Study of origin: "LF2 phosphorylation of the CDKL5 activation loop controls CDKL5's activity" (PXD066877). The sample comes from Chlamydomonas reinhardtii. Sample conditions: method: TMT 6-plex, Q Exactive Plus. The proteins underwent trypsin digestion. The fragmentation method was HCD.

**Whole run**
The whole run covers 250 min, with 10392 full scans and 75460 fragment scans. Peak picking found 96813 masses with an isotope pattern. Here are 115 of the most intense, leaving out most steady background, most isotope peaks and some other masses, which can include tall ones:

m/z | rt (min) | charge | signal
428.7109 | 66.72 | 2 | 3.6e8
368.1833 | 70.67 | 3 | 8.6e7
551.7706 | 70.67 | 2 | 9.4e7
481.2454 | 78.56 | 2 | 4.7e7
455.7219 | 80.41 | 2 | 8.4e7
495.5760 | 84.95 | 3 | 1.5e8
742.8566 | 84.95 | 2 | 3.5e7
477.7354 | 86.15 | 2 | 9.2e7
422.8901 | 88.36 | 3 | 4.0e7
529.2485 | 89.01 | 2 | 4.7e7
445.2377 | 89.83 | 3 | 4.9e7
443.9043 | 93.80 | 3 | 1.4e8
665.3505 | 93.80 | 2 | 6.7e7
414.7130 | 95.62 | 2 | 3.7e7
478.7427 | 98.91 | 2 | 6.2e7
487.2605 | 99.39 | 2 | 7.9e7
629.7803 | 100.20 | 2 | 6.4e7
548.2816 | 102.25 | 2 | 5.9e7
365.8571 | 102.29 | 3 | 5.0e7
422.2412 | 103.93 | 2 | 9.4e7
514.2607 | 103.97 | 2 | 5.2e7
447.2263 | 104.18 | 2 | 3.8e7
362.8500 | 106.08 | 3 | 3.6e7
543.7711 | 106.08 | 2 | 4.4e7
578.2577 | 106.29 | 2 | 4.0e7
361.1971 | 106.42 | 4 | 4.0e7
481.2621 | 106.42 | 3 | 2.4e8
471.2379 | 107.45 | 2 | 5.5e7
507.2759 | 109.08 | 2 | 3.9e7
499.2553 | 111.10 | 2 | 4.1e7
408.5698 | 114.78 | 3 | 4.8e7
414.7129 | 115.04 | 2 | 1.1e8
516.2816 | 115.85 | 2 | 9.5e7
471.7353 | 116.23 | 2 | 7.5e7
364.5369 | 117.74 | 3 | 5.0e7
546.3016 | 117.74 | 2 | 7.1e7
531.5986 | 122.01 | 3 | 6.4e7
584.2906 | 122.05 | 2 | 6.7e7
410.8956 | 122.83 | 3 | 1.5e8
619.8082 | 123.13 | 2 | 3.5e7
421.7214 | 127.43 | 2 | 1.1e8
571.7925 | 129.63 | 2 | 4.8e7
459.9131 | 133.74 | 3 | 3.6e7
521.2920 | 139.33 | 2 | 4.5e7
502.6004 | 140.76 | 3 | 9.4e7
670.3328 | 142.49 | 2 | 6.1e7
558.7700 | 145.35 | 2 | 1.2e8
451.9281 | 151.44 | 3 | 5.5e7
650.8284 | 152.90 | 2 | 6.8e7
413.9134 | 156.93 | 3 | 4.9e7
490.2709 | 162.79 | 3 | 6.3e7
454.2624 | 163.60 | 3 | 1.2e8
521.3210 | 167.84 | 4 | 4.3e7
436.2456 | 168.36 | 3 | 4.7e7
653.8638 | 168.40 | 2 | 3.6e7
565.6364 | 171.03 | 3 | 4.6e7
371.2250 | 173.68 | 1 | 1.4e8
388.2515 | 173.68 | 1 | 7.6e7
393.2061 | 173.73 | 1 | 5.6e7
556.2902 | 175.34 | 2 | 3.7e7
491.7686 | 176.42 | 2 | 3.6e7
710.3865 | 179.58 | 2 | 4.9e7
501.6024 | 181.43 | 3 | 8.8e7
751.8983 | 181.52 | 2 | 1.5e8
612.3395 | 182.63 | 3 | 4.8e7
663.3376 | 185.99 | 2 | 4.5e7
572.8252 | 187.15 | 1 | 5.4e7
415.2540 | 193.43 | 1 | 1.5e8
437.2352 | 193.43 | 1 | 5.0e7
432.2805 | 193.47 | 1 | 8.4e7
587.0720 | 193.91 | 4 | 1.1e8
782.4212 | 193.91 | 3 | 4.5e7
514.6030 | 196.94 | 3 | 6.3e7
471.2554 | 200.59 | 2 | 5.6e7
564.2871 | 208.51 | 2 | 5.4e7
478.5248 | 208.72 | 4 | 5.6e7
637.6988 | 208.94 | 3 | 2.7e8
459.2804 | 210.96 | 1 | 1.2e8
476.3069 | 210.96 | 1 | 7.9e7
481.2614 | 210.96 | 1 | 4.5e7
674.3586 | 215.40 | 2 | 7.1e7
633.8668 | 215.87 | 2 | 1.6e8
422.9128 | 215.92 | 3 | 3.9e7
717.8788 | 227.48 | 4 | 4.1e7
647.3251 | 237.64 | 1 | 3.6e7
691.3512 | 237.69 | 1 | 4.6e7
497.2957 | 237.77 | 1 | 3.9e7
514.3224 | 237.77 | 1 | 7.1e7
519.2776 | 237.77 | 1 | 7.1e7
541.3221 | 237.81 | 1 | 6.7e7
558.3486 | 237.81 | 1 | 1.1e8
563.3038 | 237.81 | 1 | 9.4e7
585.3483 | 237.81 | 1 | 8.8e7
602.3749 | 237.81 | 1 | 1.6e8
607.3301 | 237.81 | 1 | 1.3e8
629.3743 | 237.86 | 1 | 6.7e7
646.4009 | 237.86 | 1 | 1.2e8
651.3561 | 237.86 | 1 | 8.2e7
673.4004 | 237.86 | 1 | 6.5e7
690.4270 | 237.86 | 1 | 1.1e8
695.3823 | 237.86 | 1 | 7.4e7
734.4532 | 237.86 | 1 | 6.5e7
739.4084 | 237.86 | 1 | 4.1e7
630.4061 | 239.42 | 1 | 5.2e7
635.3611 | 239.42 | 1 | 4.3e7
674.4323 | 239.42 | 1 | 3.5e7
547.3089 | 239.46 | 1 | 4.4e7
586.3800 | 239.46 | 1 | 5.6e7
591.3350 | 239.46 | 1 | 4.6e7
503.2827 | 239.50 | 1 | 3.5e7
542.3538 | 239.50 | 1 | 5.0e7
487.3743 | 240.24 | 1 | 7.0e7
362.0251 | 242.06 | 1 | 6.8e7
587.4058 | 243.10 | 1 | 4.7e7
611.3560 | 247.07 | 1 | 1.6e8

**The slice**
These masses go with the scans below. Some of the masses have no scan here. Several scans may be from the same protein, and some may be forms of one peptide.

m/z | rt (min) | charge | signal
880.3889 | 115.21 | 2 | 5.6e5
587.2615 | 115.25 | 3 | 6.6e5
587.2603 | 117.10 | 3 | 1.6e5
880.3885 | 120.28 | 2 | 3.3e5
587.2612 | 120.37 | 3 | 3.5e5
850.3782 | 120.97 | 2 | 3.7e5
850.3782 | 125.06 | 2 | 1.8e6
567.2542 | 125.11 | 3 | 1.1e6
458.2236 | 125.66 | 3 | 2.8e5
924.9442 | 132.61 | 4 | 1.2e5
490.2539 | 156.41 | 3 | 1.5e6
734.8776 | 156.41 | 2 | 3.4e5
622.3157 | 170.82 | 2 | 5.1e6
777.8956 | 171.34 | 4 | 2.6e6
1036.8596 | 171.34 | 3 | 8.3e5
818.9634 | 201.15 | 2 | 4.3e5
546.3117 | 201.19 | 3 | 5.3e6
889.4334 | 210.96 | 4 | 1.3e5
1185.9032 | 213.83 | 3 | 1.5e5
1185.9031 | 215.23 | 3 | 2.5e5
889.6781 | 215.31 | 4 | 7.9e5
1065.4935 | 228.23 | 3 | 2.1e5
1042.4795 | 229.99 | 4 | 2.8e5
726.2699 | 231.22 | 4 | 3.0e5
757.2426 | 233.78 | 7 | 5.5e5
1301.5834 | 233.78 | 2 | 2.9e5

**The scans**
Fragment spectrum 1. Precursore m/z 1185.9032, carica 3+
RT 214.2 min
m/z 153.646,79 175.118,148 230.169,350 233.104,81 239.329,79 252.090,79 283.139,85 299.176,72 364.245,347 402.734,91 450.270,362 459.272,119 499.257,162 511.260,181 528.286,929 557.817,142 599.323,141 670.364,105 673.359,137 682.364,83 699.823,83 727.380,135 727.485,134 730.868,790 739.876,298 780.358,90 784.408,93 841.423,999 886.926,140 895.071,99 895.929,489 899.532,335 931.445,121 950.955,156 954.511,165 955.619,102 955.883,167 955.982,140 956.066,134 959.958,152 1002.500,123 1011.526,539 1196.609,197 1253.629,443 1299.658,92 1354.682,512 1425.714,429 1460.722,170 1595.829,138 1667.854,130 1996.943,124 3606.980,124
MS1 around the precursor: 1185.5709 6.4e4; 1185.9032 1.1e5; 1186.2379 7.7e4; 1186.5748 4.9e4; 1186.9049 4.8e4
Interpretation: (+229.16)-AK(+229.16)S(+79.97)GDGGTSSGN(+0.98)GTGDAGLATGGQGLGGGAAPGQAR with an M+1 precursor - probable, 90%
Fragment matches: [(175.118, "y1"), (230.169, "tag ion"), (283.139, "int. PGQ"), (364.245, "b3-H3PO4^2"), (450.270, "b5-H3PO4^2"), (499.257, "b5^2"), (511.260, "y5-NH3"), (528.286, "y5"), (557.817, "b8-H3PO4^2"), (599.323, "y6"), (670.364, "y7"), (673.359, "b11-H3PO4^2"), (727.380, "y8"), (727.485, "b3-H3PO4"), (730.868, "b12-H3PO4^2"), (784.408, "y9"), (841.423, "y10"), (895.929, "b16-H3PO4^2"), (899.532, "b5-H3PO4"), (931.445, "b17-H3PO4^2"), (954.511, "y11"), (959.958, "b18-H3PO4^2"), (1011.526, "y12"), (1196.609, "y14"), (1253.629, "y15"), (1354.682, "y16"), (1425.714, "y17"), (1460.722, "b12-H3PO4"), (1595.829, "y19")]

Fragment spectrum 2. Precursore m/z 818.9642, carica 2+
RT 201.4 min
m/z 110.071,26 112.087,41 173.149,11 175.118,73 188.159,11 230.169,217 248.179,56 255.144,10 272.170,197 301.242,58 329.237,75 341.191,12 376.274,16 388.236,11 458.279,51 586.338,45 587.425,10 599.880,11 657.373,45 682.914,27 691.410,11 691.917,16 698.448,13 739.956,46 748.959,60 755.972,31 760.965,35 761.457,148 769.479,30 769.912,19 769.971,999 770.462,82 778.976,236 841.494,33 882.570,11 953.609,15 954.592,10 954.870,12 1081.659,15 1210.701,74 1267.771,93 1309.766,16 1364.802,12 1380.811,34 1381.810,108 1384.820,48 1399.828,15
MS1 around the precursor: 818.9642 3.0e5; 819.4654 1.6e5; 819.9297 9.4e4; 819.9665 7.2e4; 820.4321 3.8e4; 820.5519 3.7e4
Interpretation: (+229.16)-VEQALAK(+229.16)S(+79.97)PR - secure, 99%
Fragment matches: [(112.087, "R-NH3 immonium"), (175.118, "y1"), (230.169, "tag ion"), (255.144, "y2-NH3"), (272.170, "y2"), (301.242, "a1"), (329.237, "b1"), (341.191, "y3-H3PO4"), (458.279, "b2"), (586.338, "b3"), (599.880, "b7^2"), (657.373, "b4"), (682.914, "b9-H3PO4^2"), (698.448, "y4-H3PO4"), (769.479, "y5-H3PO4"), (769.971, "p-H3PO4^2"), (770.462, "b5"), (841.494, "b6"), (882.570, "y6-H3PO4"), (953.609, "y7-H3PO4"), (1081.659, "y8-H3PO4"), (1210.701, "y9-H3PO4"), (1267.771, "b8-H3PO4")]

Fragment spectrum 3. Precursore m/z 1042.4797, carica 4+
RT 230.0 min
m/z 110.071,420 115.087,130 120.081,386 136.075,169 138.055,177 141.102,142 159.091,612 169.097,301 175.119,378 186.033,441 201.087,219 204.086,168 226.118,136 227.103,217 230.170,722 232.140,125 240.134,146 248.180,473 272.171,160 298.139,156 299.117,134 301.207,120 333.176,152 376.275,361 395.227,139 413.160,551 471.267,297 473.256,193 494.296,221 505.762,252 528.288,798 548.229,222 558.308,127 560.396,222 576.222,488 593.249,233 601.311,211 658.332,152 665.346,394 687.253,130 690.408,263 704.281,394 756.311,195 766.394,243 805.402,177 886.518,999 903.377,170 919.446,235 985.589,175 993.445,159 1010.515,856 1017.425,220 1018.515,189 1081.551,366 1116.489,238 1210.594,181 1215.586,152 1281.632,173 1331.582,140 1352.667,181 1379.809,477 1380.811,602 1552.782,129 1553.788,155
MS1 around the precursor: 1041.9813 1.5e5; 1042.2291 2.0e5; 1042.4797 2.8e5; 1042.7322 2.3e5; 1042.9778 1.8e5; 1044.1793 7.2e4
Interpretation: (+229.16)-SSS(+79.97)QGFGGVTGGWM(+15.99)AGPDQSQHQSLAAEAPFTHGPAAGR with an M+2 precursor - uncertain, 40%; or (+229.16)-SS(+79.97)SQGFGGVTGGWM(+15.99)AGPDQSQHQSLAAEAPFTHGPAAGR with an M+2 precursor - uncertain, 40%; or (+229.16)-S(+79.97)SSQGFGGVTGGWM(+15.99)AGPDQSQHQSLAAEAPFTHGPAAGR with an M+2 precursor - outside chance, 15%
Positional isomers that this scan does not fully resolve.
Fragment matches (best match): [(110.071, "H immonium"), (120.081, "F immonium"), (141.102, "int. AP-CO"), (159.091, "W immonium"), (169.097, "int. AP"), (175.119, "y1"), (201.087, "int. AE"), (226.118, "int. AGP"), (230.170, "tag ion"), (232.140, "y2"), (240.134, "int. PAA"), (298.139, "int. EAP"), (333.176, "y7^2"), (471.267, "y5"), (473.256, "b3-H3PO4"), (505.762, "y10^2"), (528.288, "y6"), (601.311, "b4-H3PO4"), (658.332, "b5-H3PO4"), (665.346, "y7"), (756.311, "b5"), (766.394, "y8"), (805.402, "b6-H3PO4"), (903.377, "b6"), (919.446, "b8-H3PO4"), (1010.515, "y10"), (1017.425, "b8"), (1018.515, "b9-H3PO4"), (1081.551, "y11"), (1116.489, "b9"), (1210.594, "y12"), (1215.586, "y24^2"), (1281.632, "y13"), (1331.582, "b12"), (1352.667, "y14"), (1552.782, "y16"), (1553.788, "y16 iso1")]

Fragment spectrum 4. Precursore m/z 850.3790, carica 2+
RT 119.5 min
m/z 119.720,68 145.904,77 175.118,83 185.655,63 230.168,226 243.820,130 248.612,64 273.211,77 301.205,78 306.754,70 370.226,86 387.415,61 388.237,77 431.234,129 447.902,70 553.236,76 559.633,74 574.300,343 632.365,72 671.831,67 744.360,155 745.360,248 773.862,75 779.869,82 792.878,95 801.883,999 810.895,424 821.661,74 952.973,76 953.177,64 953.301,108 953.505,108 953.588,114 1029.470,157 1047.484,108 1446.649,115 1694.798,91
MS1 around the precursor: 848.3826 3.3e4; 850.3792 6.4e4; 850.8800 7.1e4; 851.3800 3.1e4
Interpretation: (+229.16)-ASADGTGS(+79.97)PSEGAQR - favoured, 70%; or (+229.16)-ASADGT(+79.97)GSPSEGAQR - outside chance, 15%
Positional isomers that this scan does not fully resolve.
Fragment matches (best match): [(175.118, "y1"), (230.168, "tag ion"), (273.211, "a1"), (301.205, "b1"), (370.226, "b2-H2O"), (388.237, "b2"), (431.234, "y4"), (574.300, "b4"), (744.360, "y7")]

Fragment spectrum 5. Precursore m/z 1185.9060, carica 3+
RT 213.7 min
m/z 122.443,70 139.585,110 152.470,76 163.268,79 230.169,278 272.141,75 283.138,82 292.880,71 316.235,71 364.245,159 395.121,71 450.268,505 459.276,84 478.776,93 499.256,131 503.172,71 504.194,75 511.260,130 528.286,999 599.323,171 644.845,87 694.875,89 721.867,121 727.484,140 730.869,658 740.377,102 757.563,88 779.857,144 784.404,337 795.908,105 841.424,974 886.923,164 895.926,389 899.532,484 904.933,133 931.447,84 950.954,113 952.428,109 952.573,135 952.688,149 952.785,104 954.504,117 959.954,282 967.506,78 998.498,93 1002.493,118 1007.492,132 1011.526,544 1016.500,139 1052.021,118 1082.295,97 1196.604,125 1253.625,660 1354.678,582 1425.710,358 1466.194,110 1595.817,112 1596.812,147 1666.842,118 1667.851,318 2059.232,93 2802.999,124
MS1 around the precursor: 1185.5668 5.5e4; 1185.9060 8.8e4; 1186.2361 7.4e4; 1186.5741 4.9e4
Interpretation: (+229.16)-AK(+229.16)S(+79.97)GDGGTSSGN(+0.98)GTGDAGLATGGQGLGGGAAPGQAR with an M+1 precursor - probable, 90%
Fragment matches: [(230.169, "tag ion"), (283.138, "int. PGQ"), (364.245, "b3-H3PO4^2"), (450.268, "b5-H3PO4^2"), (478.776, "b6-H3PO4^2"), (499.256, "b5^2"), (511.260, "y5-NH3"), (528.286, "y5"), (599.323, "y6"), (644.845, "b10-H3PO4^2"), (727.484, "b3-H3PO4"), (730.869, "b12-H3PO4^2"), (779.857, "b12^2"), (784.404, "y9"), (841.424, "y10"), (895.926, "b16-H3PO4^2"), (899.532, "b5-H3PO4"), (931.447, "b17-H3PO4^2"), (954.504, "y11"), (959.954, "b18-H3PO4^2"), (1011.526, "y12"), (1016.500, "b19-H3PO4^2"), (1052.021, "b20-H3PO4^2"), (1196.604, "y14"), (1253.625, "y15"), (1354.678, "y16"), (1425.710, "y17"), (1595.817, "y19"), (1596.812, "y19 iso1"), (1666.842, "y20"), (1667.851, "y20 iso1")]

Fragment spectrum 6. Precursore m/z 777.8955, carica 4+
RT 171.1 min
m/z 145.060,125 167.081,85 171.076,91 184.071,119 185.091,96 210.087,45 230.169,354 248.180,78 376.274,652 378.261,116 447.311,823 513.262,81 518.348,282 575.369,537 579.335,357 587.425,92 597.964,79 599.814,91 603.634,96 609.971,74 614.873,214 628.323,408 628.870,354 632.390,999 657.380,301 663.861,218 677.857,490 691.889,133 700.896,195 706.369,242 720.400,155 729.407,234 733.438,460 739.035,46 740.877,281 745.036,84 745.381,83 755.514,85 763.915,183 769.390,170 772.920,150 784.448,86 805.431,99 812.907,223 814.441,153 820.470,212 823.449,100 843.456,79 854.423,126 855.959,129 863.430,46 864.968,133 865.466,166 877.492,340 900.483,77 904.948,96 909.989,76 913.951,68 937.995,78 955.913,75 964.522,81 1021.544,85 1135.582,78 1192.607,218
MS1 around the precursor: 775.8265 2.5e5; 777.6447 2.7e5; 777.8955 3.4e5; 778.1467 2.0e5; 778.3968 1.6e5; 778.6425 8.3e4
Interpretation: (+229.16)-K(+229.16)VS(+79.97)SSGGGGVGSGSTTAGGGGSGSTGGAAK(+229.16) with an M+1 precursor - probable, 85%; or (+229.16)-K(+229.16)VSSS(+79.97)GGGGVGSGSTTAGGGGSGSTGGAAK(+229.16) with an M+1 precursor - outside chance, 5%; or (+229.16)-K(+229.16)VSS(+79.97)SGGGGVGSGSTTAGGGGSGSTGGAAK(+229.16) with an M+1 precursor - outside chance, 5%
Positional isomers that this scan does not fully resolve.
Fragment matches (best match): [(145.060, "int. SG"), (230.169, "tag ion"), (376.274, "y1"), (378.261, "b3-H3PO4^2"), (447.311, "y2"), (518.348, "y3"), (575.369, "y4"), (579.335, "b9-H3PO4^2"), (587.425, "b1"), (599.814, "b8^2"), (628.323, "b9^2"), (628.870, "b10-H3PO4^2"), (632.390, "y5"), (657.380, "b11-H3PO4^2"), (677.857, "b10^2"), (700.896, "b12-H3PO4^2"), (706.369, "b11^2"), (729.407, "b13-H3PO4^2"), (733.438, "y6"), (740.877, "b12-H2O^2"), (755.514, "b3-H3PO4"), (769.390, "b13-H2O^2"), (772.920, "b14-H3PO4^2"), (812.907, "b14-H2O^2"), (820.470, "y7"), (823.449, "b15-H3PO4^2"), (863.430, "b15-H2O^2"), (877.492, "y8"), (913.951, "b16-H2O^2"), (937.995, "b18-H3PO4^2"), (964.522, "y9"), (1021.544, "y10"), (1135.582, "y12"), (1192.607, "y13")]

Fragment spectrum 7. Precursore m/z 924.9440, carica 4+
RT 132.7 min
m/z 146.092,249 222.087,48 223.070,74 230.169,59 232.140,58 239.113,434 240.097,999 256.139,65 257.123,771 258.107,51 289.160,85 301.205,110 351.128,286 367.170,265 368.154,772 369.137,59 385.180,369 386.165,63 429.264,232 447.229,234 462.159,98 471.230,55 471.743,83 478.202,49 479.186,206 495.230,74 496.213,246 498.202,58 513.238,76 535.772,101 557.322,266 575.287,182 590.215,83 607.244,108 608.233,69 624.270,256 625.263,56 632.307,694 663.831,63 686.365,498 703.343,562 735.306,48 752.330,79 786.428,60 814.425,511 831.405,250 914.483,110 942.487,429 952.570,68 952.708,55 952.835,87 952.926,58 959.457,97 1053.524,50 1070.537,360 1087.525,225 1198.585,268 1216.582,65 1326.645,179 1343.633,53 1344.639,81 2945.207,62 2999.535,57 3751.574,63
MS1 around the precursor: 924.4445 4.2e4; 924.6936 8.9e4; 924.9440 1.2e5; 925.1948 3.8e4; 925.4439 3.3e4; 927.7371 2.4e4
Interpretation: (+229.16)-AQQEQQQQQQQEQQQQQQQQQQAGGAGTGGR with an M+2 precursor - probable, 90%
Fragment matches: [(230.169, "tag ion"), (232.140, "y2"), (240.097, "int. QE-H2O"), (257.123, "int. QQ"), (258.107, "int. QE"), (289.160, "y3"), (301.205, "b1"), (368.154, "int. QQE-H2O"), (385.180, "int. QQQ"), (386.165, "int. QQE"), (429.264, "b2"), (447.229, "y5"), (471.230, "y11-H2O^2"), (513.238, "int. QQQQ"), (557.322, "b3"), (575.287, "y7"), (632.307, "y8"), (686.365, "b4"), (703.343, "y9"), (786.428, "a5"), (814.425, "b5"), (831.405, "y10"), (914.483, "a6"), (942.487, "b6"), (959.457, "y11"), (1070.537, "b7"), (1087.525, "y12"), (1198.585, "b8"), (1326.645, "b9"), (1343.633, "y14"), (1344.639, "y14 iso1")]

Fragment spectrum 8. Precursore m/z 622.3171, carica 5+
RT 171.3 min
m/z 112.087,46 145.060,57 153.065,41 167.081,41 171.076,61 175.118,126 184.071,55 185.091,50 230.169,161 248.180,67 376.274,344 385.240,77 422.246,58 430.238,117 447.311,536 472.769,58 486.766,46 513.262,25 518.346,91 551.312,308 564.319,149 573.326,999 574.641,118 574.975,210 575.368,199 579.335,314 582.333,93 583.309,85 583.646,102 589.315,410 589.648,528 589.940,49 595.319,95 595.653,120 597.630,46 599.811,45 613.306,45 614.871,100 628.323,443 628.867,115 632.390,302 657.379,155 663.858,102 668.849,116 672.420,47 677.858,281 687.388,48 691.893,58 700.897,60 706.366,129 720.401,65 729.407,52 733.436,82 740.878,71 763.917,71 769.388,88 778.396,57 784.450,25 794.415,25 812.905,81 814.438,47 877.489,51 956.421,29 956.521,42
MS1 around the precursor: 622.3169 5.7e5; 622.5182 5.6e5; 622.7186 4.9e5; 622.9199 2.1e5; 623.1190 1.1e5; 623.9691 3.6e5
Interpretation: (+229.16)-K(+229.16)VSSS(+79.97)GGGGVGSGSTTAGGGGSGSTGGAAK(+229.16) - outside chance, 35%; or (+229.16)-K(+229.16)VSS(+79.97)SGGGGVGSGSTTAGGGGSGSTGGAAK(+229.16) - outside chance, 35%; or (+229.16)-K(+229.16)VS(+79.97)SSGGGGVGSGSTTAGGGGSGSTGGAAK(+229.16) - outside chance, 20%
Positional isomers that this scan does not fully resolve.
Fragment matches (best match): [(145.060, "int. GS"), (230.169, "tag ion"), (376.274, "y1"), (430.238, "y8-H2O^2"), (447.311, "y2"), (518.346, "y3"), (575.368, "y4"), (579.335, "b9-H3PO4^2"), (599.811, "b8^2"), (628.323, "b9^2"), (628.867, "b10-H3PO4^2"), (632.390, "y5"), (657.379, "b11-H3PO4^2"), (668.849, "b10-H2O^2"), (677.858, "b10^2"), (700.897, "b12-H3PO4^2"), (706.366, "b11^2"), (729.407, "b13-H3PO4^2"), (733.436, "y6"), (740.878, "b12-H2O^2"), (769.388, "b13-H2O^2"), (778.396, "b13^2"), (812.905, "b14-H2O^2"), (877.489, "y8")]

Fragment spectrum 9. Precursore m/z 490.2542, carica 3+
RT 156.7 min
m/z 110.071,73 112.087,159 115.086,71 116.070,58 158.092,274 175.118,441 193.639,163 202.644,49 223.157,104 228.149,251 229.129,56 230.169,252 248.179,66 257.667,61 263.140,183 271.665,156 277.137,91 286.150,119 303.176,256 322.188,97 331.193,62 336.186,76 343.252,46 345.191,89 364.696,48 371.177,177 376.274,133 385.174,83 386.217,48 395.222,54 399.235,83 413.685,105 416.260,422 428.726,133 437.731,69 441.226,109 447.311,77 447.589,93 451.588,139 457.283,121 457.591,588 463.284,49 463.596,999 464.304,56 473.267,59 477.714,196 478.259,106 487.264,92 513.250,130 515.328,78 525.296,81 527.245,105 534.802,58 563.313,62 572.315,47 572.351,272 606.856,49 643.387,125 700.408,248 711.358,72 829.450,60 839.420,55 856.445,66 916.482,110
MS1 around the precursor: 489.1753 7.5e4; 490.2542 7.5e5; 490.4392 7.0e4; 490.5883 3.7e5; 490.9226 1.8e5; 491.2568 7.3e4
Interpretation: (+229.16)-RS(+79.97)SEGAGVLGAR - probable, 95%
Fragment matches: [(112.087, "R-NH3 immonium"), (158.092, "y1-NH3"), (175.118, "y1"), (193.639, "b1^2"), (228.149, "b2-H3PO4^2"), (229.129, "y2-NH3"), (230.169, "tag ion"), (271.665, "b3-H3PO4^2"), (277.137, "b2^2"), (286.150, "y3-NH3"), (303.176, "y3"), (336.186, "b4-H3PO4^2"), (364.696, "b5-H3PO4^2"), (385.174, "b4^2"), (399.235, "y4-NH3"), (413.685, "b5^2"), (416.260, "y4"), (428.726, "b7-H3PO4^2"), (457.591, "p-H3PO4^3"), (477.714, "b7^2"), (478.259, "b8-H3PO4^2"), (515.328, "y5"), (527.245, "b8^2"), (534.802, "b9-H3PO4^2"), (563.313, "b10-H3PO4^2"), (572.351, "y6"), (643.387, "y7"), (700.408, "y8"), (829.450, "y9"), (856.445, "b7-H3PO4"), (916.482, "y10")]

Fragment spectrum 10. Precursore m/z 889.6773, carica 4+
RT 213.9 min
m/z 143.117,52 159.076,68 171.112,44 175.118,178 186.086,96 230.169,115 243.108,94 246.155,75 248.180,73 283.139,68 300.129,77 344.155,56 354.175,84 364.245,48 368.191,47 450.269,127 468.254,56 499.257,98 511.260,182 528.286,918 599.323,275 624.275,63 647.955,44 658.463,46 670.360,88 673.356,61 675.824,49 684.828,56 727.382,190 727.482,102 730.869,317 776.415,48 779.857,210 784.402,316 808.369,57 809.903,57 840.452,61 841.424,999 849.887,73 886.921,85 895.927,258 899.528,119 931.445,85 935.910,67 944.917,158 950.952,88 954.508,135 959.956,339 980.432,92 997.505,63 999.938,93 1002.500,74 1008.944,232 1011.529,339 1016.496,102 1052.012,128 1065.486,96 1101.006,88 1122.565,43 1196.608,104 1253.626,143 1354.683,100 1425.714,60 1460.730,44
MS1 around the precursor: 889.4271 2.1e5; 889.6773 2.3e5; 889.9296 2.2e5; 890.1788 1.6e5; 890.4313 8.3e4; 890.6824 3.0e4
Interpretation: (+229.16)-AK(+229.16)S(+79.97)GDGGTSSGNGTGDAGLATGGQGLGGGAAPGQAR with an M+2 precursor - probable, 90%
Fragment matches: [(143.117, "int. GL-CO"), (159.076, "int. GT"), (171.112, "int. GL"), (175.118, "y1"), (186.086, "int. GQ"), (230.169, "tag ion"), (243.108, "int. GGQ"), (246.155, "y2"), (283.139, "int. PGQ"), (300.129, "int. GGQG"), (344.155, "int. TGGQ"), (354.175, "int. APGQ"), (364.245, "b3-H3PO4^2"), (450.269, "b5-H3PO4^2"), (499.257, "b5^2"), (511.260, "y5-NH3"), (528.286, "y5"), (599.323, "y6"), (658.463, "b2"), (670.360, "y7"), (673.356, "b11-H3PO4^2"), (684.828, "b10-H2O^2"), (727.382, "y8"), (727.482, "b3-H3PO4"), (784.402, "y9"), (841.424, "y10"), (849.887, "b14-NH3^2"), (899.528, "b5-H3PO4"), (935.910, "b16-NH3^2"), (954.508, "y11"), (997.505, "b5"), (999.938, "b18-NH3^2"), (1011.529, "y12"), (1122.565, "y13-NH3"), (1196.608, "y14"), (1253.626, "y15"), (1354.683, "y16"), (1425.714, "y17")]

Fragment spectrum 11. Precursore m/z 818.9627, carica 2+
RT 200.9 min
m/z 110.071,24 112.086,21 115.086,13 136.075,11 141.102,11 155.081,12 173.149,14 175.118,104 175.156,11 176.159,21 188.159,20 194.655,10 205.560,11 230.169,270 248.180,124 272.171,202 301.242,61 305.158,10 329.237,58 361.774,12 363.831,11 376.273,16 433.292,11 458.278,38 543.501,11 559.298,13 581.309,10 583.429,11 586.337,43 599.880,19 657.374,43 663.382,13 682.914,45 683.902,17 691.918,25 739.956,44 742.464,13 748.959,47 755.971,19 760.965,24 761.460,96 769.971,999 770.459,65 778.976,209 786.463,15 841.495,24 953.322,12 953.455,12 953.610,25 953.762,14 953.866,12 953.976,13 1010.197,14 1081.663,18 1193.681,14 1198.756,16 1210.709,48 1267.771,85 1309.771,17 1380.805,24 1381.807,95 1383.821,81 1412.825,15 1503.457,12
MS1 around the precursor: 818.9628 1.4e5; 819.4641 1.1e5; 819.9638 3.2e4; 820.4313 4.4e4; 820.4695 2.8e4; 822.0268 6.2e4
The same precursor as scan 2. The peaks in common include that scan's b2, b3, b4, b5, b6, b7^2, y1 and y2.
Interpretation: (+229.16)-VEQALAK(+229.16)S(+79.97)PR - secure, 99%
Fragment matches: [(112.086, "R-NH3 immonium"), (175.118, "y1"), (230.169, "tag ion"), (272.171, "y2"), (301.242, "a1"), (329.237, "b1"), (458.278, "b2"), (586.337, "b3"), (599.880, "b7^2"), (657.374, "b4"), (682.914, "b9-H3PO4^2"), (742.464, "a5"), (769.971, "p-H3PO4^2"), (770.459, "b5"), (841.495, "b6"), (953.610, "y7-H3PO4"), (1081.663, "y8-H3PO4"), (1198.756, "b7"), (1210.709, "y9-H3PO4"), (1267.771, "b8-H3PO4")]

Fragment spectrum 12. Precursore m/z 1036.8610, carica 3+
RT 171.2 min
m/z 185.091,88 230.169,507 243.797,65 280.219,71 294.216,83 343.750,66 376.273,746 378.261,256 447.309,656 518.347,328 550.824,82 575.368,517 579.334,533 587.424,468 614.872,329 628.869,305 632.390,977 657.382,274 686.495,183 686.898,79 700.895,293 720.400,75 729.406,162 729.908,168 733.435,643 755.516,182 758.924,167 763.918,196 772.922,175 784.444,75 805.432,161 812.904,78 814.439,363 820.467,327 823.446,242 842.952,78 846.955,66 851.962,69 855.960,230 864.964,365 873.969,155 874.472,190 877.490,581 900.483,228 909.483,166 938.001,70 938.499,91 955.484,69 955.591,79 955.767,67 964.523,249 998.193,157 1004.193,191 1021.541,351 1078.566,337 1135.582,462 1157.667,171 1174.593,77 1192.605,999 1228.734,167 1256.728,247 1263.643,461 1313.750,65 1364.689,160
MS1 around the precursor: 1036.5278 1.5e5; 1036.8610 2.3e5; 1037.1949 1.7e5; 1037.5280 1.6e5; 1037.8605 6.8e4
Interpretation: (+229.16)-K(+229.16)VS(+79.97)SSGGGGVGSGSTTAGGGGSGSTGGAAK(+229.16) with an M+1 precursor - favoured, 80%; or (+229.16)-K(+229.16)VSSS(+79.97)GGGGVGSGSTTAGGGGSGSTGGAAK(+229.16) with an M+1 precursor - outside chance, 10%; or (+229.16)-K(+229.16)VSS(+79.97)SGGGGVGSGSTTAGGGGSGSTGGAAK(+229.16) with an M+1 precursor - outside chance, 10%
Positional isomers that this scan does not fully resolve.
Fragment matches (best match): [(230.169, "tag ion"), (294.216, "b1^2"), (343.750, "b2^2"), (376.273, "y1"), (378.261, "b3-H3PO4^2"), (447.309, "y2"), (518.347, "y3"), (550.824, "b8-H3PO4^2"), (575.368, "y4"), (579.334, "b9-H3PO4^2"), (587.424, "b1"), (628.869, "b10-H3PO4^2"), (632.390, "y5"), (657.382, "b11-H3PO4^2"), (686.495, "b2"), (700.895, "b12-H3PO4^2"), (729.406, "b13-H3PO4^2"), (729.908, "b13-H3PO4^2 iso1"), (733.435, "y6"), (755.516, "b3-H3PO4"), (772.922, "b14-H3PO4^2"), (812.904, "b14-H2O^2"), (820.467, "y7"), (823.446, "b15-H3PO4^2"), (873.969, "b16-H3PO4^2"), (874.472, "b16-H3PO4^2 iso1"), (877.490, "y8"), (909.483, "b17-H3PO4^2"), (938.001, "b18-H3PO4^2"), (938.499, "b18-H3PO4^2 iso1"), (964.523, "y9"), (1021.541, "y10"), (1078.566, "y11"), (1135.582, "y12"), (1157.667, "b9-H3PO4"), (1174.593, "y13-H2O"), (1192.605, "y13"), (1256.728, "b10-H3PO4"), (1263.643, "y14"), (1313.750, "b11-H3PO4"), (1364.689, "y15")]

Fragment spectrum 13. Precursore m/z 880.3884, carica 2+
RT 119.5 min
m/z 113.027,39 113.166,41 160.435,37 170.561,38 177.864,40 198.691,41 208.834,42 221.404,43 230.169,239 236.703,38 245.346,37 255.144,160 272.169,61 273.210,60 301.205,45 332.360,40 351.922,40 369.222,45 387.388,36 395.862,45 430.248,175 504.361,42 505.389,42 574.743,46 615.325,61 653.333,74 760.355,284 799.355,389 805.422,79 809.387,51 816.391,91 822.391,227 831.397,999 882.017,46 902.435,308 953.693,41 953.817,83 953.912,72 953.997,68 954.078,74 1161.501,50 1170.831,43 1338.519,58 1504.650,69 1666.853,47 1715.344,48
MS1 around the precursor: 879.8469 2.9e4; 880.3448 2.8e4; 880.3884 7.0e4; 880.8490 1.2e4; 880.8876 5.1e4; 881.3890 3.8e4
Interpretation: (+229.16)-AEAGGAT(+79.97)N(+0.98)GSSTSSPR - uncertain, 45%
Fragment matches: [(230.169, "tag ion"), (255.144, "y2-NH3"), (272.169, "y2"), (273.210, "a1"), (301.205, "b1"), (430.248, "b2"), (615.325, "b5"), (760.355, "y8-H2O"), (831.397, "p-H3PO4^2"), (1161.501, "y13-H3PO4")]

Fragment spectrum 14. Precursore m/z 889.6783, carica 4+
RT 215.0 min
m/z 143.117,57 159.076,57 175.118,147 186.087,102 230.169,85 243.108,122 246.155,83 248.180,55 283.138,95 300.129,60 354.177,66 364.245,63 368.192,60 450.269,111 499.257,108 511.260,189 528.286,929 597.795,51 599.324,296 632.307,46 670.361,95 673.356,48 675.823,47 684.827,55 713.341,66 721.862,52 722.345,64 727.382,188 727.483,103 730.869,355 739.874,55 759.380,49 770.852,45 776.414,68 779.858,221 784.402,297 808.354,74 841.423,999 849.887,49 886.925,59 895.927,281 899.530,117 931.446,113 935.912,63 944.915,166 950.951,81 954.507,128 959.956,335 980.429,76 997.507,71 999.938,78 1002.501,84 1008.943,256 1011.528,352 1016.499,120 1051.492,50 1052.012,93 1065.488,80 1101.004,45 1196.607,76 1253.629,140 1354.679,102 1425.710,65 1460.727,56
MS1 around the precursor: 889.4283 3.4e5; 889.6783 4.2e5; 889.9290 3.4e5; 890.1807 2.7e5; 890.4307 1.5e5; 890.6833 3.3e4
Interpretation: (+229.16)-AK(+229.16)S(+79.97)GDGGTSSGN(+0.98)GTGDAGLATGGQGLGGGAAPGQAR with an M+1 precursor - probable, 90%
Fragment matches: [(159.076, "int. GT"), (175.118, "y1"), (186.087, "int. GQ"), (230.169, "tag ion"), (243.108, "int. GGQ"), (246.155, "y2"), (283.138, "int. PGQ"), (300.129, "int. GGQG"), (354.177, "int. APGQ"), (364.245, "b3-H3PO4^2"), (450.269, "b5-H3PO4^2"), (499.257, "b5^2"), (511.260, "y5-NH3"), (528.286, "y5"), (597.795, "b8-H2O^2"), (599.324, "y6"), (670.361, "y7"), (673.356, "b11-H3PO4^2"), (684.827, "b10-H2O^2"), (713.341, "b11-H2O^2"), (722.345, "b11^2"), (727.382, "y8"), (727.483, "b3-H3PO4"), (730.869, "b12-H3PO4^2"), (759.380, "b13-H3PO4^2"), (770.852, "b12-H2O^2"), (779.858, "b12^2"), (784.402, "y9"), (841.423, "y10"), (849.887, "b14-H2O^2"), (895.927, "b16-H3PO4^2"), (899.530, "b5-H3PO4"), (931.446, "b17-H3PO4^2"), (935.912, "b16-H2O^2"), (944.915, "b16^2"), (954.507, "y11"), (959.956, "b18-H3PO4^2"), (980.429, "b17^2"), (997.507, "b5"), (999.938, "b18-H2O^2"), (1008.943, "b18^2"), (1011.528, "y12"), (1016.499, "b19-H3PO4^2"), (1052.012, "b20-H3PO4^2"), (1065.488, "b19^2"), (1101.004, "b20^2"), (1196.607, "y14"), (1253.629, "y15"), (1354.679, "y16"), (1425.710, "y17"), (1460.727, "b12-H3PO4")]

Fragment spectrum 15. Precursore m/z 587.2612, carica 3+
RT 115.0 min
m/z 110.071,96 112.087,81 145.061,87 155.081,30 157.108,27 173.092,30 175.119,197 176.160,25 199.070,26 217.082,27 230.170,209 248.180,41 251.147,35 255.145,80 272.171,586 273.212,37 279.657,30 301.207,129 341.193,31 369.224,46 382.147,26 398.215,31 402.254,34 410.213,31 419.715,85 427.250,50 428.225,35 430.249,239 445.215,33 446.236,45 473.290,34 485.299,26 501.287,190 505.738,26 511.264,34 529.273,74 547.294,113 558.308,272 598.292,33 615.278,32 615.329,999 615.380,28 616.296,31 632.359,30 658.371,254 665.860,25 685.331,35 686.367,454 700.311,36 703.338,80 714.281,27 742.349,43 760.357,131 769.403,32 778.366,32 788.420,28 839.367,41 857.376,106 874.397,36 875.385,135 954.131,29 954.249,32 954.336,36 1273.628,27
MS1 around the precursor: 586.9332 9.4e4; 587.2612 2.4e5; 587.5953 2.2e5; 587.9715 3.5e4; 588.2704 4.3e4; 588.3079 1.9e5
Interpretation: (+229.16)-AEAGGATNGSSTSS(+79.97)PR with an M+1 precursor - favoured, 75%; or (+229.16)-AEAGGATNGSST(+79.97)SSPR with an M+1 precursor - outside chance, 10%
Positional isomers that this scan does not fully resolve.
Fragment matches (best match): [(112.087, "R-NH3 immonium"), (145.061, "int. GS"), (155.081, "int. AT-H2O"), (157.108, "y1-H2O"), (173.092, "int. AT"), (175.119, "y1"), (230.170, "tag ion"), (255.145, "y2-NH3"), (272.171, "y2"), (273.212, "a1"), (301.207, "b1"), (341.193, "y3-H3PO4"), (402.254, "a2"), (428.225, "y4-H3PO4"), (430.249, "b2"), (473.290, "a3"), (501.287, "b3"), (529.273, "y5-H3PO4"), (558.308, "b4"), (615.329, "b5"), (658.371, "a6"), (686.367, "b6"), (703.338, "y7-H3PO4"), (714.281, "y6"), (760.357, "y8-H3PO4"), (769.403, "b7-H2O"), (874.397, "y9-H3PO4")]

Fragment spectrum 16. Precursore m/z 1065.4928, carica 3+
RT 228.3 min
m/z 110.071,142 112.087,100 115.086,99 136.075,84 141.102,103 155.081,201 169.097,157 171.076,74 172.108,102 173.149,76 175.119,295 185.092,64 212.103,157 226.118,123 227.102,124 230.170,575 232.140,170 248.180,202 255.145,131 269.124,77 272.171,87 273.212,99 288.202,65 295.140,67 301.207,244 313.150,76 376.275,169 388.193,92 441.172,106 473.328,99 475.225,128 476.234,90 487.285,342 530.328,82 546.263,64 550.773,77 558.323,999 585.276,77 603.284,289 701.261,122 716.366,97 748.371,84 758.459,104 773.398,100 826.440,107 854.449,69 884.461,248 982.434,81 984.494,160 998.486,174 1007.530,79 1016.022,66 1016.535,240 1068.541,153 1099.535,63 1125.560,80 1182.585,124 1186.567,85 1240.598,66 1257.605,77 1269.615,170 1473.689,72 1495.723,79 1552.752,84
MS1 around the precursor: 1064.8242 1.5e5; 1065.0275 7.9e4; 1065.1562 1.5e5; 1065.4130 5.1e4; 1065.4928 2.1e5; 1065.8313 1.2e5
Interpretation: (+229.16)-AWAPGNGDTSASAGAGPGASGGPSPALGASSS(+79.97)GR with an M+2 precursor - uncertain, 60%; or (+229.16)-AWAPGNGDTSASAGAGPGASGGPSPALGASS(+79.97)SGR with an M+2 precursor - outside chance, 30%; or (+229.16)-AWAPGNGDTSASAGAGPGASGGPSPALGAS(+79.97)SSGR with an M+2 precursor - outside chance, 5%
Positional isomers that this scan does not fully resolve.
Fragment matches (best match): [(112.087, "R-NH3 immonium"), (141.102, "int. AP-CO"), (155.081, "int. PG"), (169.097, "int. AP"), (175.119, "y1"), (185.092, "int. PS"), (212.103, "int. GPG"), (226.118, "int. APG"), (230.170, "tag ion"), (232.140, "y2"), (269.124, "int. PGN"), (273.212, "a1"), (301.207, "b1"), (313.150, "int. PGAS"), (388.193, "y4-H3PO4"), (441.172, "int. PGNGD"), (475.225, "y5-H3PO4"), (487.285, "b2"), (530.328, "a3"), (546.263, "y6-H3PO4"), (558.323, "b3"), (603.284, "y7-H3PO4"), (701.261, "y7"), (716.366, "y8-H3PO4"), (826.440, "b6"), (884.461, "y10-H3PO4"), (982.434, "y10"), (998.486, "b8"), (1068.541, "y12-H3PO4"), (1099.535, "b9"), (1125.560, "y13-H3PO4"), (1182.585, "y14-H3PO4"), (1186.567, "b10"), (1257.605, "b11"), (1269.615, "y15-H3PO4")]

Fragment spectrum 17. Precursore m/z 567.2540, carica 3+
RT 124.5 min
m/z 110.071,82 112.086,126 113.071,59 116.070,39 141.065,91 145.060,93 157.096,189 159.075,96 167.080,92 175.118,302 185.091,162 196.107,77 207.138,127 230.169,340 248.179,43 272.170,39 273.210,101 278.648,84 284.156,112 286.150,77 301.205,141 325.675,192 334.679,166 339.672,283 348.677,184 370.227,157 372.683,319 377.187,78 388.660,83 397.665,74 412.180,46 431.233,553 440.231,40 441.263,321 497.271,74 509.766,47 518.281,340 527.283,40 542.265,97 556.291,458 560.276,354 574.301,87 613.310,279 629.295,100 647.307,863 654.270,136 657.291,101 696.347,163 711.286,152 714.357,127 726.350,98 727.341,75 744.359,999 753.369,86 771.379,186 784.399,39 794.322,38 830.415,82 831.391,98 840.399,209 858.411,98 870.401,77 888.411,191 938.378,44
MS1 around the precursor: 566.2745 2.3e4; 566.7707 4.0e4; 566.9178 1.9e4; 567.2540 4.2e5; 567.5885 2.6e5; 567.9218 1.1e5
Interpretation: (+229.16)-AS(+79.97)ADGTGSPSEGAQR - secure, 99%
Fragment matches: [(112.086, "R-NH3 immonium"), (141.065, "int. GT-H2O"), (145.060, "int. GS"), (157.096, "int. SP-CO"), (159.075, "int. GT"), (167.080, "int. SP-H2O"), (175.118, "y1"), (185.091, "int. SP"), (230.169, "tag ion"), (273.210, "a1"), (286.150, "y2-NH3"), (301.205, "b1"), (370.227, "b2-H3PO4"), (372.683, "y7^2"), (431.233, "y4"), (441.263, "b3-H3PO4"), (542.265, "y5-H2O"), (556.291, "b4-H3PO4"), (560.276, "y5"), (613.310, "b5-H3PO4"), (629.295, "y6-H2O"), (647.307, "y6"), (654.270, "b4"), (711.286, "b5"), (714.357, "b6-H3PO4"), (726.350, "y7-H2O"), (744.359, "y7"), (771.379, "b7-H3PO4"), (794.322, "b6-H2O"), (831.391, "y8"), (858.411, "b8-H3PO4"), (870.401, "y9-H2O"), (888.411, "y9"), (938.378, "b8-H2O")]

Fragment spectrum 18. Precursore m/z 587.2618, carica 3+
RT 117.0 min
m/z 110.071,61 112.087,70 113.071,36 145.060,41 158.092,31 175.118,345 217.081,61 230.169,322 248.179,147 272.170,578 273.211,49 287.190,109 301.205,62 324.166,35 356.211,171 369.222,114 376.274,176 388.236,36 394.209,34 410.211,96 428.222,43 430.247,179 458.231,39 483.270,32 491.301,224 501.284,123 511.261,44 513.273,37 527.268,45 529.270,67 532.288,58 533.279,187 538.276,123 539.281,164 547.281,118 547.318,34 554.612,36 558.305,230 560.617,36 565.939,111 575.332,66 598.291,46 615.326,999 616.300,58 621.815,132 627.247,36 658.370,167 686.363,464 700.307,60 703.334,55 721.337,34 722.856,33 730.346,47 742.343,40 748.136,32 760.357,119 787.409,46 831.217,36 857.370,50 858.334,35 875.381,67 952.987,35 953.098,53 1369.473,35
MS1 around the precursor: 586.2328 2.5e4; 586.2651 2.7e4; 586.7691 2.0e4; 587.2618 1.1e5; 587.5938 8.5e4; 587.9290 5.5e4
Interpretation: (+229.16)-AEAGGATN(+0.98)GS(+79.97)STSSPR - uncertain, 55%; or (+229.16)-AEAGGATNGSSTSS(+79.97)PR with an M+1 precursor - outside chance, 30%
Fragment matches (best match): [(112.087, "R-NH3 immonium"), (158.092, "y1-NH3"), (175.118, "y1"), (217.081, "int. TN(+0.98)"), (230.169, "tag ion"), (272.170, "y2"), (273.211, "a1"), (301.205, "b1"), (428.222, "y4-H2O"), (430.247, "b2"), (483.270, "b3-H2O"), (501.284, "b3"), (529.270, "y5-H2O"), (547.281, "y5"), (558.305, "b4"), (615.326, "b5"), (616.300, "y6-H2O"), (658.370, "a6"), (686.363, "b6"), (703.334, "y7-H3PO4"), (760.357, "y8-H3PO4"), (787.409, "b7"), (858.334, "y8"), (875.381, "y9-H3PO4")]

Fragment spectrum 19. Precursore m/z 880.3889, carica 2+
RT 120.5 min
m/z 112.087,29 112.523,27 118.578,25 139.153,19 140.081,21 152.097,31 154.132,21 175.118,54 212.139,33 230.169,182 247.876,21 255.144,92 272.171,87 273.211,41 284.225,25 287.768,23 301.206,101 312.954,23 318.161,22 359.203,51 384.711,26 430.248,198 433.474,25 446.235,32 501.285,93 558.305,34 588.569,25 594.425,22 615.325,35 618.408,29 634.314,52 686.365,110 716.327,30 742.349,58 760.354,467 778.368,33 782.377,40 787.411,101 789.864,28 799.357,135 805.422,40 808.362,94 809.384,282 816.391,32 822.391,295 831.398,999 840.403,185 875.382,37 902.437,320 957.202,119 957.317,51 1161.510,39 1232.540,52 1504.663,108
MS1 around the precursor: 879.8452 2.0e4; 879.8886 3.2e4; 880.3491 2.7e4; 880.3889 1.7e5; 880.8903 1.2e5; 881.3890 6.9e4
Interpretation: (+229.16)-AEAGGATN(+0.98)GS(+79.97)STSSPR - probable, 90%
Fragment matches: [(112.087, "R-NH3 immonium"), (175.118, "y1"), (230.169, "tag ion"), (255.144, "y2-NH3"), (272.171, "y2"), (273.211, "a1"), (301.206, "b1"), (359.203, "y3"), (430.248, "b2"), (446.235, "y4"), (501.285, "b3"), (558.305, "b4"), (615.325, "b5"), (634.314, "y6"), (686.365, "b6"), (760.354, "y8-H3PO4"), (787.411, "b7"), (831.398, "p-H3PO4^2"), (875.382, "y9-H3PO4"), (902.437, "b8"), (1161.510, "y13-H3PO4"), (1232.540, "y14-H3PO4")]

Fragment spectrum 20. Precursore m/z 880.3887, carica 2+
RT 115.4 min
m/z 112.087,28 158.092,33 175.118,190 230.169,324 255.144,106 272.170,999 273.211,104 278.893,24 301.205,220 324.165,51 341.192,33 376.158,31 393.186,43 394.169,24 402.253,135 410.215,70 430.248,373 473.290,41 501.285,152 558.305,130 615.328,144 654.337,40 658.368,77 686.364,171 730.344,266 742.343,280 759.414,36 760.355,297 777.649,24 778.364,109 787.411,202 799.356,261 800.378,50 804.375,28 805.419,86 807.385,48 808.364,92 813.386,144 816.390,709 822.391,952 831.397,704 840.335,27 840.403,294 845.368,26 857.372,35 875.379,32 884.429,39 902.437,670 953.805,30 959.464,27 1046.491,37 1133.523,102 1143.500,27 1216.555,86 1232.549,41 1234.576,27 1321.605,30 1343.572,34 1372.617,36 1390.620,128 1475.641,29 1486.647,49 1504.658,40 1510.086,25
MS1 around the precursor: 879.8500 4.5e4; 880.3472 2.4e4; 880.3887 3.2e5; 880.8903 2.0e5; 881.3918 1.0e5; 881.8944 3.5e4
The same precursor as scan 19, but 5 min earlier. The peaks in common include scan 19's b3, b4, b5, b6, b7, b8, y1 and y2.
Interpretation: (+229.16)-AEAGGATN(+0.98)GS(+79.97)STSSPR - probable, 90%
Fragment matches: [(112.087, "R-NH3 immonium"), (158.092, "y1-NH3"), (175.118, "y1"), (230.169, "tag ion"), (255.144, "y2-NH3"), (272.170, "y2"), (273.211, "a1"), (301.205, "b1"), (341.192, "y3-H2O"), (402.253, "a2"), (430.248, "b2"), (473.290, "a3"), (501.285, "b3"), (558.305, "b4"), (615.328, "b5"), (658.368, "a6"), (686.364, "b6"), (759.414, "a7"), (760.355, "y8-H3PO4"), (787.411, "b7"), (831.397, "p-H3PO4^2"), (875.379, "y9-H3PO4"), (884.429, "b8-H2O"), (902.437, "b8"), (959.464, "b9"), (1216.555, "b12-H3PO4"), (1232.549, "y14-H3PO4"), (1390.620, "b14-H3PO4")]

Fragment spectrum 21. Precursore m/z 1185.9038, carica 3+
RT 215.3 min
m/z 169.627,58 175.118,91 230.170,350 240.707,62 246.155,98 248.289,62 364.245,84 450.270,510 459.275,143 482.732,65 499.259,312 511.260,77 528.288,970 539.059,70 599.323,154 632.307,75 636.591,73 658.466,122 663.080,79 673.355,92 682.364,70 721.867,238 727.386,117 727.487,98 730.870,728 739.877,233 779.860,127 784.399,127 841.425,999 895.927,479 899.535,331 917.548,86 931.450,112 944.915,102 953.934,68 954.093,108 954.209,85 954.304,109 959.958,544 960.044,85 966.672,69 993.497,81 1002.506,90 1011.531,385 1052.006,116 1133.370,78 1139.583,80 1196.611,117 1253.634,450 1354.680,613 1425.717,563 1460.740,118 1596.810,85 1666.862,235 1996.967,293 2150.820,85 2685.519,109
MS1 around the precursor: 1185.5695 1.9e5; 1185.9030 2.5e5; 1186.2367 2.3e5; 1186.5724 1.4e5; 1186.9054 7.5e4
Interpretation: (+229.16)-AK(+229.16)SGDGGT(+79.97)SSGN(+0.98)GTGDAGLATGGQGLGGGAAPGQAR with an M+1 precursor - probable, 90%
Fragment matches: [(175.118, "y1"), (230.170, "tag ion"), (246.155, "y2"), (364.245, "b3-H2O^2"), (450.270, "b5-H2O^2"), (459.275, "b5^2"), (511.260, "y5-NH3"), (528.288, "y5"), (599.323, "y6"), (658.466, "b2"), (673.355, "b11-H3PO4^2"), (727.386, "y8"), (727.487, "b3-H2O"), (730.870, "b12-H3PO4^2"), (779.860, "b12^2"), (784.399, "y9"), (841.425, "y10"), (895.927, "b16-H3PO4^2"), (899.535, "b5-H2O"), (917.548, "b5"), (931.450, "b17-H3PO4^2"), (944.915, "b16^2"), (959.958, "b18-H3PO4^2"), (1011.531, "y12"), (1052.006, "b20-H3PO4^2"), (1139.583, "y13"), (1196.611, "y14"), (1253.634, "y15"), (1354.680, "y16"), (1425.717, "y17"), (1460.740, "b12-H3PO4"), (1666.862, "y20"), (1996.967, "y24")]

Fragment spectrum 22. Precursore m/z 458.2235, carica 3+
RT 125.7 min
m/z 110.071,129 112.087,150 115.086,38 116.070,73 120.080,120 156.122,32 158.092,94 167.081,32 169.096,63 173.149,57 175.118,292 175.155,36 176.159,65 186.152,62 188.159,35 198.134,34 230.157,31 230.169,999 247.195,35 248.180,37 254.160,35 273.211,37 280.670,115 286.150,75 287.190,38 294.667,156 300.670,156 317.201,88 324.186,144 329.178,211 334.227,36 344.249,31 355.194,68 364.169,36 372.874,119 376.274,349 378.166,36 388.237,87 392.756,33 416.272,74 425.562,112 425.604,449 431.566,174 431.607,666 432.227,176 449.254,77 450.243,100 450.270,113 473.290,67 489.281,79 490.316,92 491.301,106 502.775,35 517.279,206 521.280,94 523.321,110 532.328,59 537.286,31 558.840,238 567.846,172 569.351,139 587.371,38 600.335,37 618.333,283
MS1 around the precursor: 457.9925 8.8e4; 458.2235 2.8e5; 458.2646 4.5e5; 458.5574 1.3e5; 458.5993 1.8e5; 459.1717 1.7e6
Interpretation: (+229.16)-SDRS(+79.97)PAFQR - secure, 99%
Fragment matches: [(112.087, "R-NH3 immonium"), (120.080, "F immonium"), (158.092, "y1-NH3"), (175.118, "y1"), (230.169, "tag ion"), (286.150, "y2-NH3"), (294.667, "b3^2"), (317.201, "b1"), (329.178, "b4-H3PO4^2"), (378.166, "b4^2"), (425.562, "p-H3PO4^3"), (432.227, "b2"), (450.243, "y3"), (521.280, "y4"), (618.333, "y5")]

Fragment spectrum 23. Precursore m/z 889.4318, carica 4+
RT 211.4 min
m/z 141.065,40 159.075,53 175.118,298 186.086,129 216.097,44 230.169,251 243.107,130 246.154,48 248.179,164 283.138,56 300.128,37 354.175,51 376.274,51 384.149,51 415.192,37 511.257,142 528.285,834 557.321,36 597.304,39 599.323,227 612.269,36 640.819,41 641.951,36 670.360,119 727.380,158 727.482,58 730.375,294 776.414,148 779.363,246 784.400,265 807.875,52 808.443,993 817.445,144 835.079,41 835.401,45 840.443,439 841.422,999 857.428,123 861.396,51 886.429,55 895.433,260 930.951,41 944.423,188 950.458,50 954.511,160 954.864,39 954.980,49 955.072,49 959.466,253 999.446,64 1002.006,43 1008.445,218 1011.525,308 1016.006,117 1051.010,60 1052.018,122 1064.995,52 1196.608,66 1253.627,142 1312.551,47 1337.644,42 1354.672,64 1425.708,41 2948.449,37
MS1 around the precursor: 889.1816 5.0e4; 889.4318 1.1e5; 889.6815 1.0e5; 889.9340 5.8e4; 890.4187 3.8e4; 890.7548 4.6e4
Interpretation: (+229.16)-AK(+229.16)S(+79.97)GDGGTSSGNGTGDAGLATGGQGLGGGAAPGQAR with an M+1 precursor - outside chance, 30%; or (+229.16)-AK(+229.16)SGDGGTSS(+79.97)GNGTGDAGLATGGQGLGGGAAPGQAR with an M+1 precursor - outside chance, 25%; or (+229.16)-AK(+229.16)SGDGGTS(+79.97)SGNGTGDAGLATGGQGLGGGAAPGQAR with an M+1 precursor - outside chance, 25%; or (+229.16)-AK(+229.16)SGDGGT(+79.97)SSGNGTGDAGLATGGQGLGGGAAPGQAR with an M+1 precursor - outside chance, 15%
Positional isomers that this scan does not fully resolve.
Fragment matches (best match): [(141.065, "int. GT-H2O"), (159.075, "int. GT"), (175.118, "y1"), (186.086, "int. GQ"), (216.097, "int. GGT"), (230.169, "tag ion"), (243.107, "int. GGQ"), (246.154, "y2"), (283.138, "int. PGQ"), (300.128, "int. GGQG"), (354.175, "int. APGQ"), (511.257, "y5-NH3"), (528.285, "y5"), (599.323, "y6"), (670.360, "y7"), (727.380, "y8"), (727.482, "b3-H3PO4"), (730.375, "b12-H3PO4^2"), (779.363, "b12^2"), (784.400, "y9"), (807.875, "b13^2"), (841.422, "y10"), (895.433, "b16-H3PO4^2"), (930.951, "b17-H3PO4^2"), (944.423, "b16^2"), (954.511, "y11"), (959.466, "b18-H3PO4^2"), (999.446, "b18-H2O^2"), (1008.445, "b18^2"), (1011.525, "y12"), (1016.006, "b19-H3PO4^2"), (1064.995, "b19^2"), (1196.608, "y14"), (1253.627, "y15"), (1337.644, "y16-NH3"), (1354.672, "y16"), (1425.708, "y17")]

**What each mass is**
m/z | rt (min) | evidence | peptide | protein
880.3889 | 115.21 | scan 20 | (+229.16)-AEAGGATN(+0.98)GS(+79.97)STSSPR | PLAT domain-containing protein (A0A2K3DWS6)
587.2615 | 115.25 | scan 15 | (+229.16)-AEAGGATNGSSTSS(+79.97)PR with an M+1 precursor (site uncertain) | PLAT domain-containing protein (A0A2K3DWS6)
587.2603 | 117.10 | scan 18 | (+229.16)-AEAGGATN(+0.98)GS(+79.97)STSSPR (modification uncertain) | PLAT domain-containing protein (A0A2K3DWS6)
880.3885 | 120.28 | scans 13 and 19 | (+229.16)-AEAGGATN(+0.98)GS(+79.97)STSSPR | PLAT domain-containing protein (A0A2K3DWS6)
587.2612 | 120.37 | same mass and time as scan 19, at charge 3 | (+229.16)-AEAGGATN(+0.98)GS(+79.97)STSSPR | PLAT domain-containing protein (A0A2K3DWS6)
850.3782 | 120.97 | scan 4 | (+229.16)-ASADGTGS(+79.97)PSEGAQR (site uncertain) | PLAT domain-containing protein (A0A2K3DWS6)
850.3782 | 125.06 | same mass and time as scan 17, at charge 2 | (+229.16)-AS(+79.97)ADGTGSPSEGAQR | PLAT domain-containing protein (A0A2K3DWS6)
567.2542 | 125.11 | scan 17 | (+229.16)-AS(+79.97)ADGTGSPSEGAQR | PLAT domain-containing protein (A0A2K3DWS6)
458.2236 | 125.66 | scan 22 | (+229.16)-SDRS(+79.97)PAFQR | PLAT domain-containing protein (A0A2K3DWS6)
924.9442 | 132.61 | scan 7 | (+229.16)-AQQEQQQQQQQEQQQQQQQQQQAGGAGTGGR with an M+2 precursor | PLAT domain-containing protein (A0A2K3DWS6)
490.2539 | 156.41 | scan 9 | (+229.16)-RS(+79.97)SEGAGVLGAR | PLAT domain-containing protein (A0A2K3DWS6)
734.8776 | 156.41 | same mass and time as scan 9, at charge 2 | (+229.16)-RS(+79.97)SEGAGVLGAR | PLAT domain-containing protein (A0A2K3DWS6)
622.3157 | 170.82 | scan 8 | (+229.16)-K(+229.16)VSSS(+79.97)GGGGVGSGSTTAGGGGSGSTGGAAK(+229.16) (site uncertain) | PLAT domain-containing protein (A0A2K3DWS6)
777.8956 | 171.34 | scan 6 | (+229.16)-K(+229.16)VS(+79.97)SSGGGGVGSGSTTAGGGGSGSTGGAAK(+229.16) with an M+1 precursor (site uncertain) | PLAT domain-containing protein (A0A2K3DWS6)
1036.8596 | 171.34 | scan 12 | (+229.16)-K(+229.16)VS(+79.97)SSGGGGVGSGSTTAGGGGSGSTGGAAK(+229.16) with an M+1 precursor (site uncertain) | PLAT domain-containing protein (A0A2K3DWS6)
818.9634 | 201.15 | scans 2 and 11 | (+229.16)-VEQALAK(+229.16)S(+79.97)PR | PLAT domain-containing protein (A0A2K3DWS6)
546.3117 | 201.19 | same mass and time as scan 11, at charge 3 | (+229.16)-VEQALAK(+229.16)S(+79.97)PR | PLAT domain-containing protein (A0A2K3DWS6)
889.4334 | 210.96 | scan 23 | (+229.16)-AK(+229.16)S(+79.97)GDGGTSSGNGTGDAGLATGGQGLGGGAAPGQAR with an M+1 precursor (site uncertain) | PLAT domain-containing protein (A0A2K3DWS6)
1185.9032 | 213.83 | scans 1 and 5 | (+229.16)-AK(+229.16)S(+79.97)GDGGTSSGN(+0.98)GTGDAGLATGGQGLGGGAAPGQAR with an M+1 precursor | PLAT domain-containing protein (A0A2K3DWS6)
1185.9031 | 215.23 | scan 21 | (+229.16)-AK(+229.16)SGDGGT(+79.97)SSGN(+0.98)GTGDAGLATGGQGLGGGAAPGQAR with an M+1 precursor | PLAT domain-containing protein (A0A2K3DWS6)
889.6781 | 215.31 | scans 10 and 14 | (+229.16)-AK(+229.16)S(+79.97)GDGGTSSGN(+0.98)GTGDAGLATGGQGLGGGAAPGQAR with an M+1 precursor | PLAT domain-containing protein (A0A2K3DWS6)
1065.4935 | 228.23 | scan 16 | (+229.16)-AWAPGNGDTSASAGAGPGASGGPSPALGASSS(+79.97)GR with an M+2 precursor (site uncertain) | PLAT domain-containing protein (A0A2K3DWS6)
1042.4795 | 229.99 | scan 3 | (+229.16)-SSS(+79.97)QGFGGVTGGWM(+15.99)AGPDQSQHQSLAAEAPFTHGPAAGR with an M+2 precursor (site uncertain) | PLAT domain-containing protein (A0A2K3DWS6)
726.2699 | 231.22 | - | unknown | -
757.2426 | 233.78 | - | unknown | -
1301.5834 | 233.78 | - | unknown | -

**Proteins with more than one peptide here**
- Scans 1, 2, 3, 4, 5, 6, 7, 8, 9, 10, 11, 12, 14, 15, 16, 17, 18, 19, 20, 21, 22 and 23: 10 peptides of PLAT domain-containing protein (CHLRE_03g166800v5, A0A2K3DWS6). These scans cover residues 345-378, 399-414, 419-457, 603-633, 667-702, 740-748, 929-940, 1075-1089, 1234-1243 and 1258-1287 of its 1904 residues. Scan 13 may belong here too.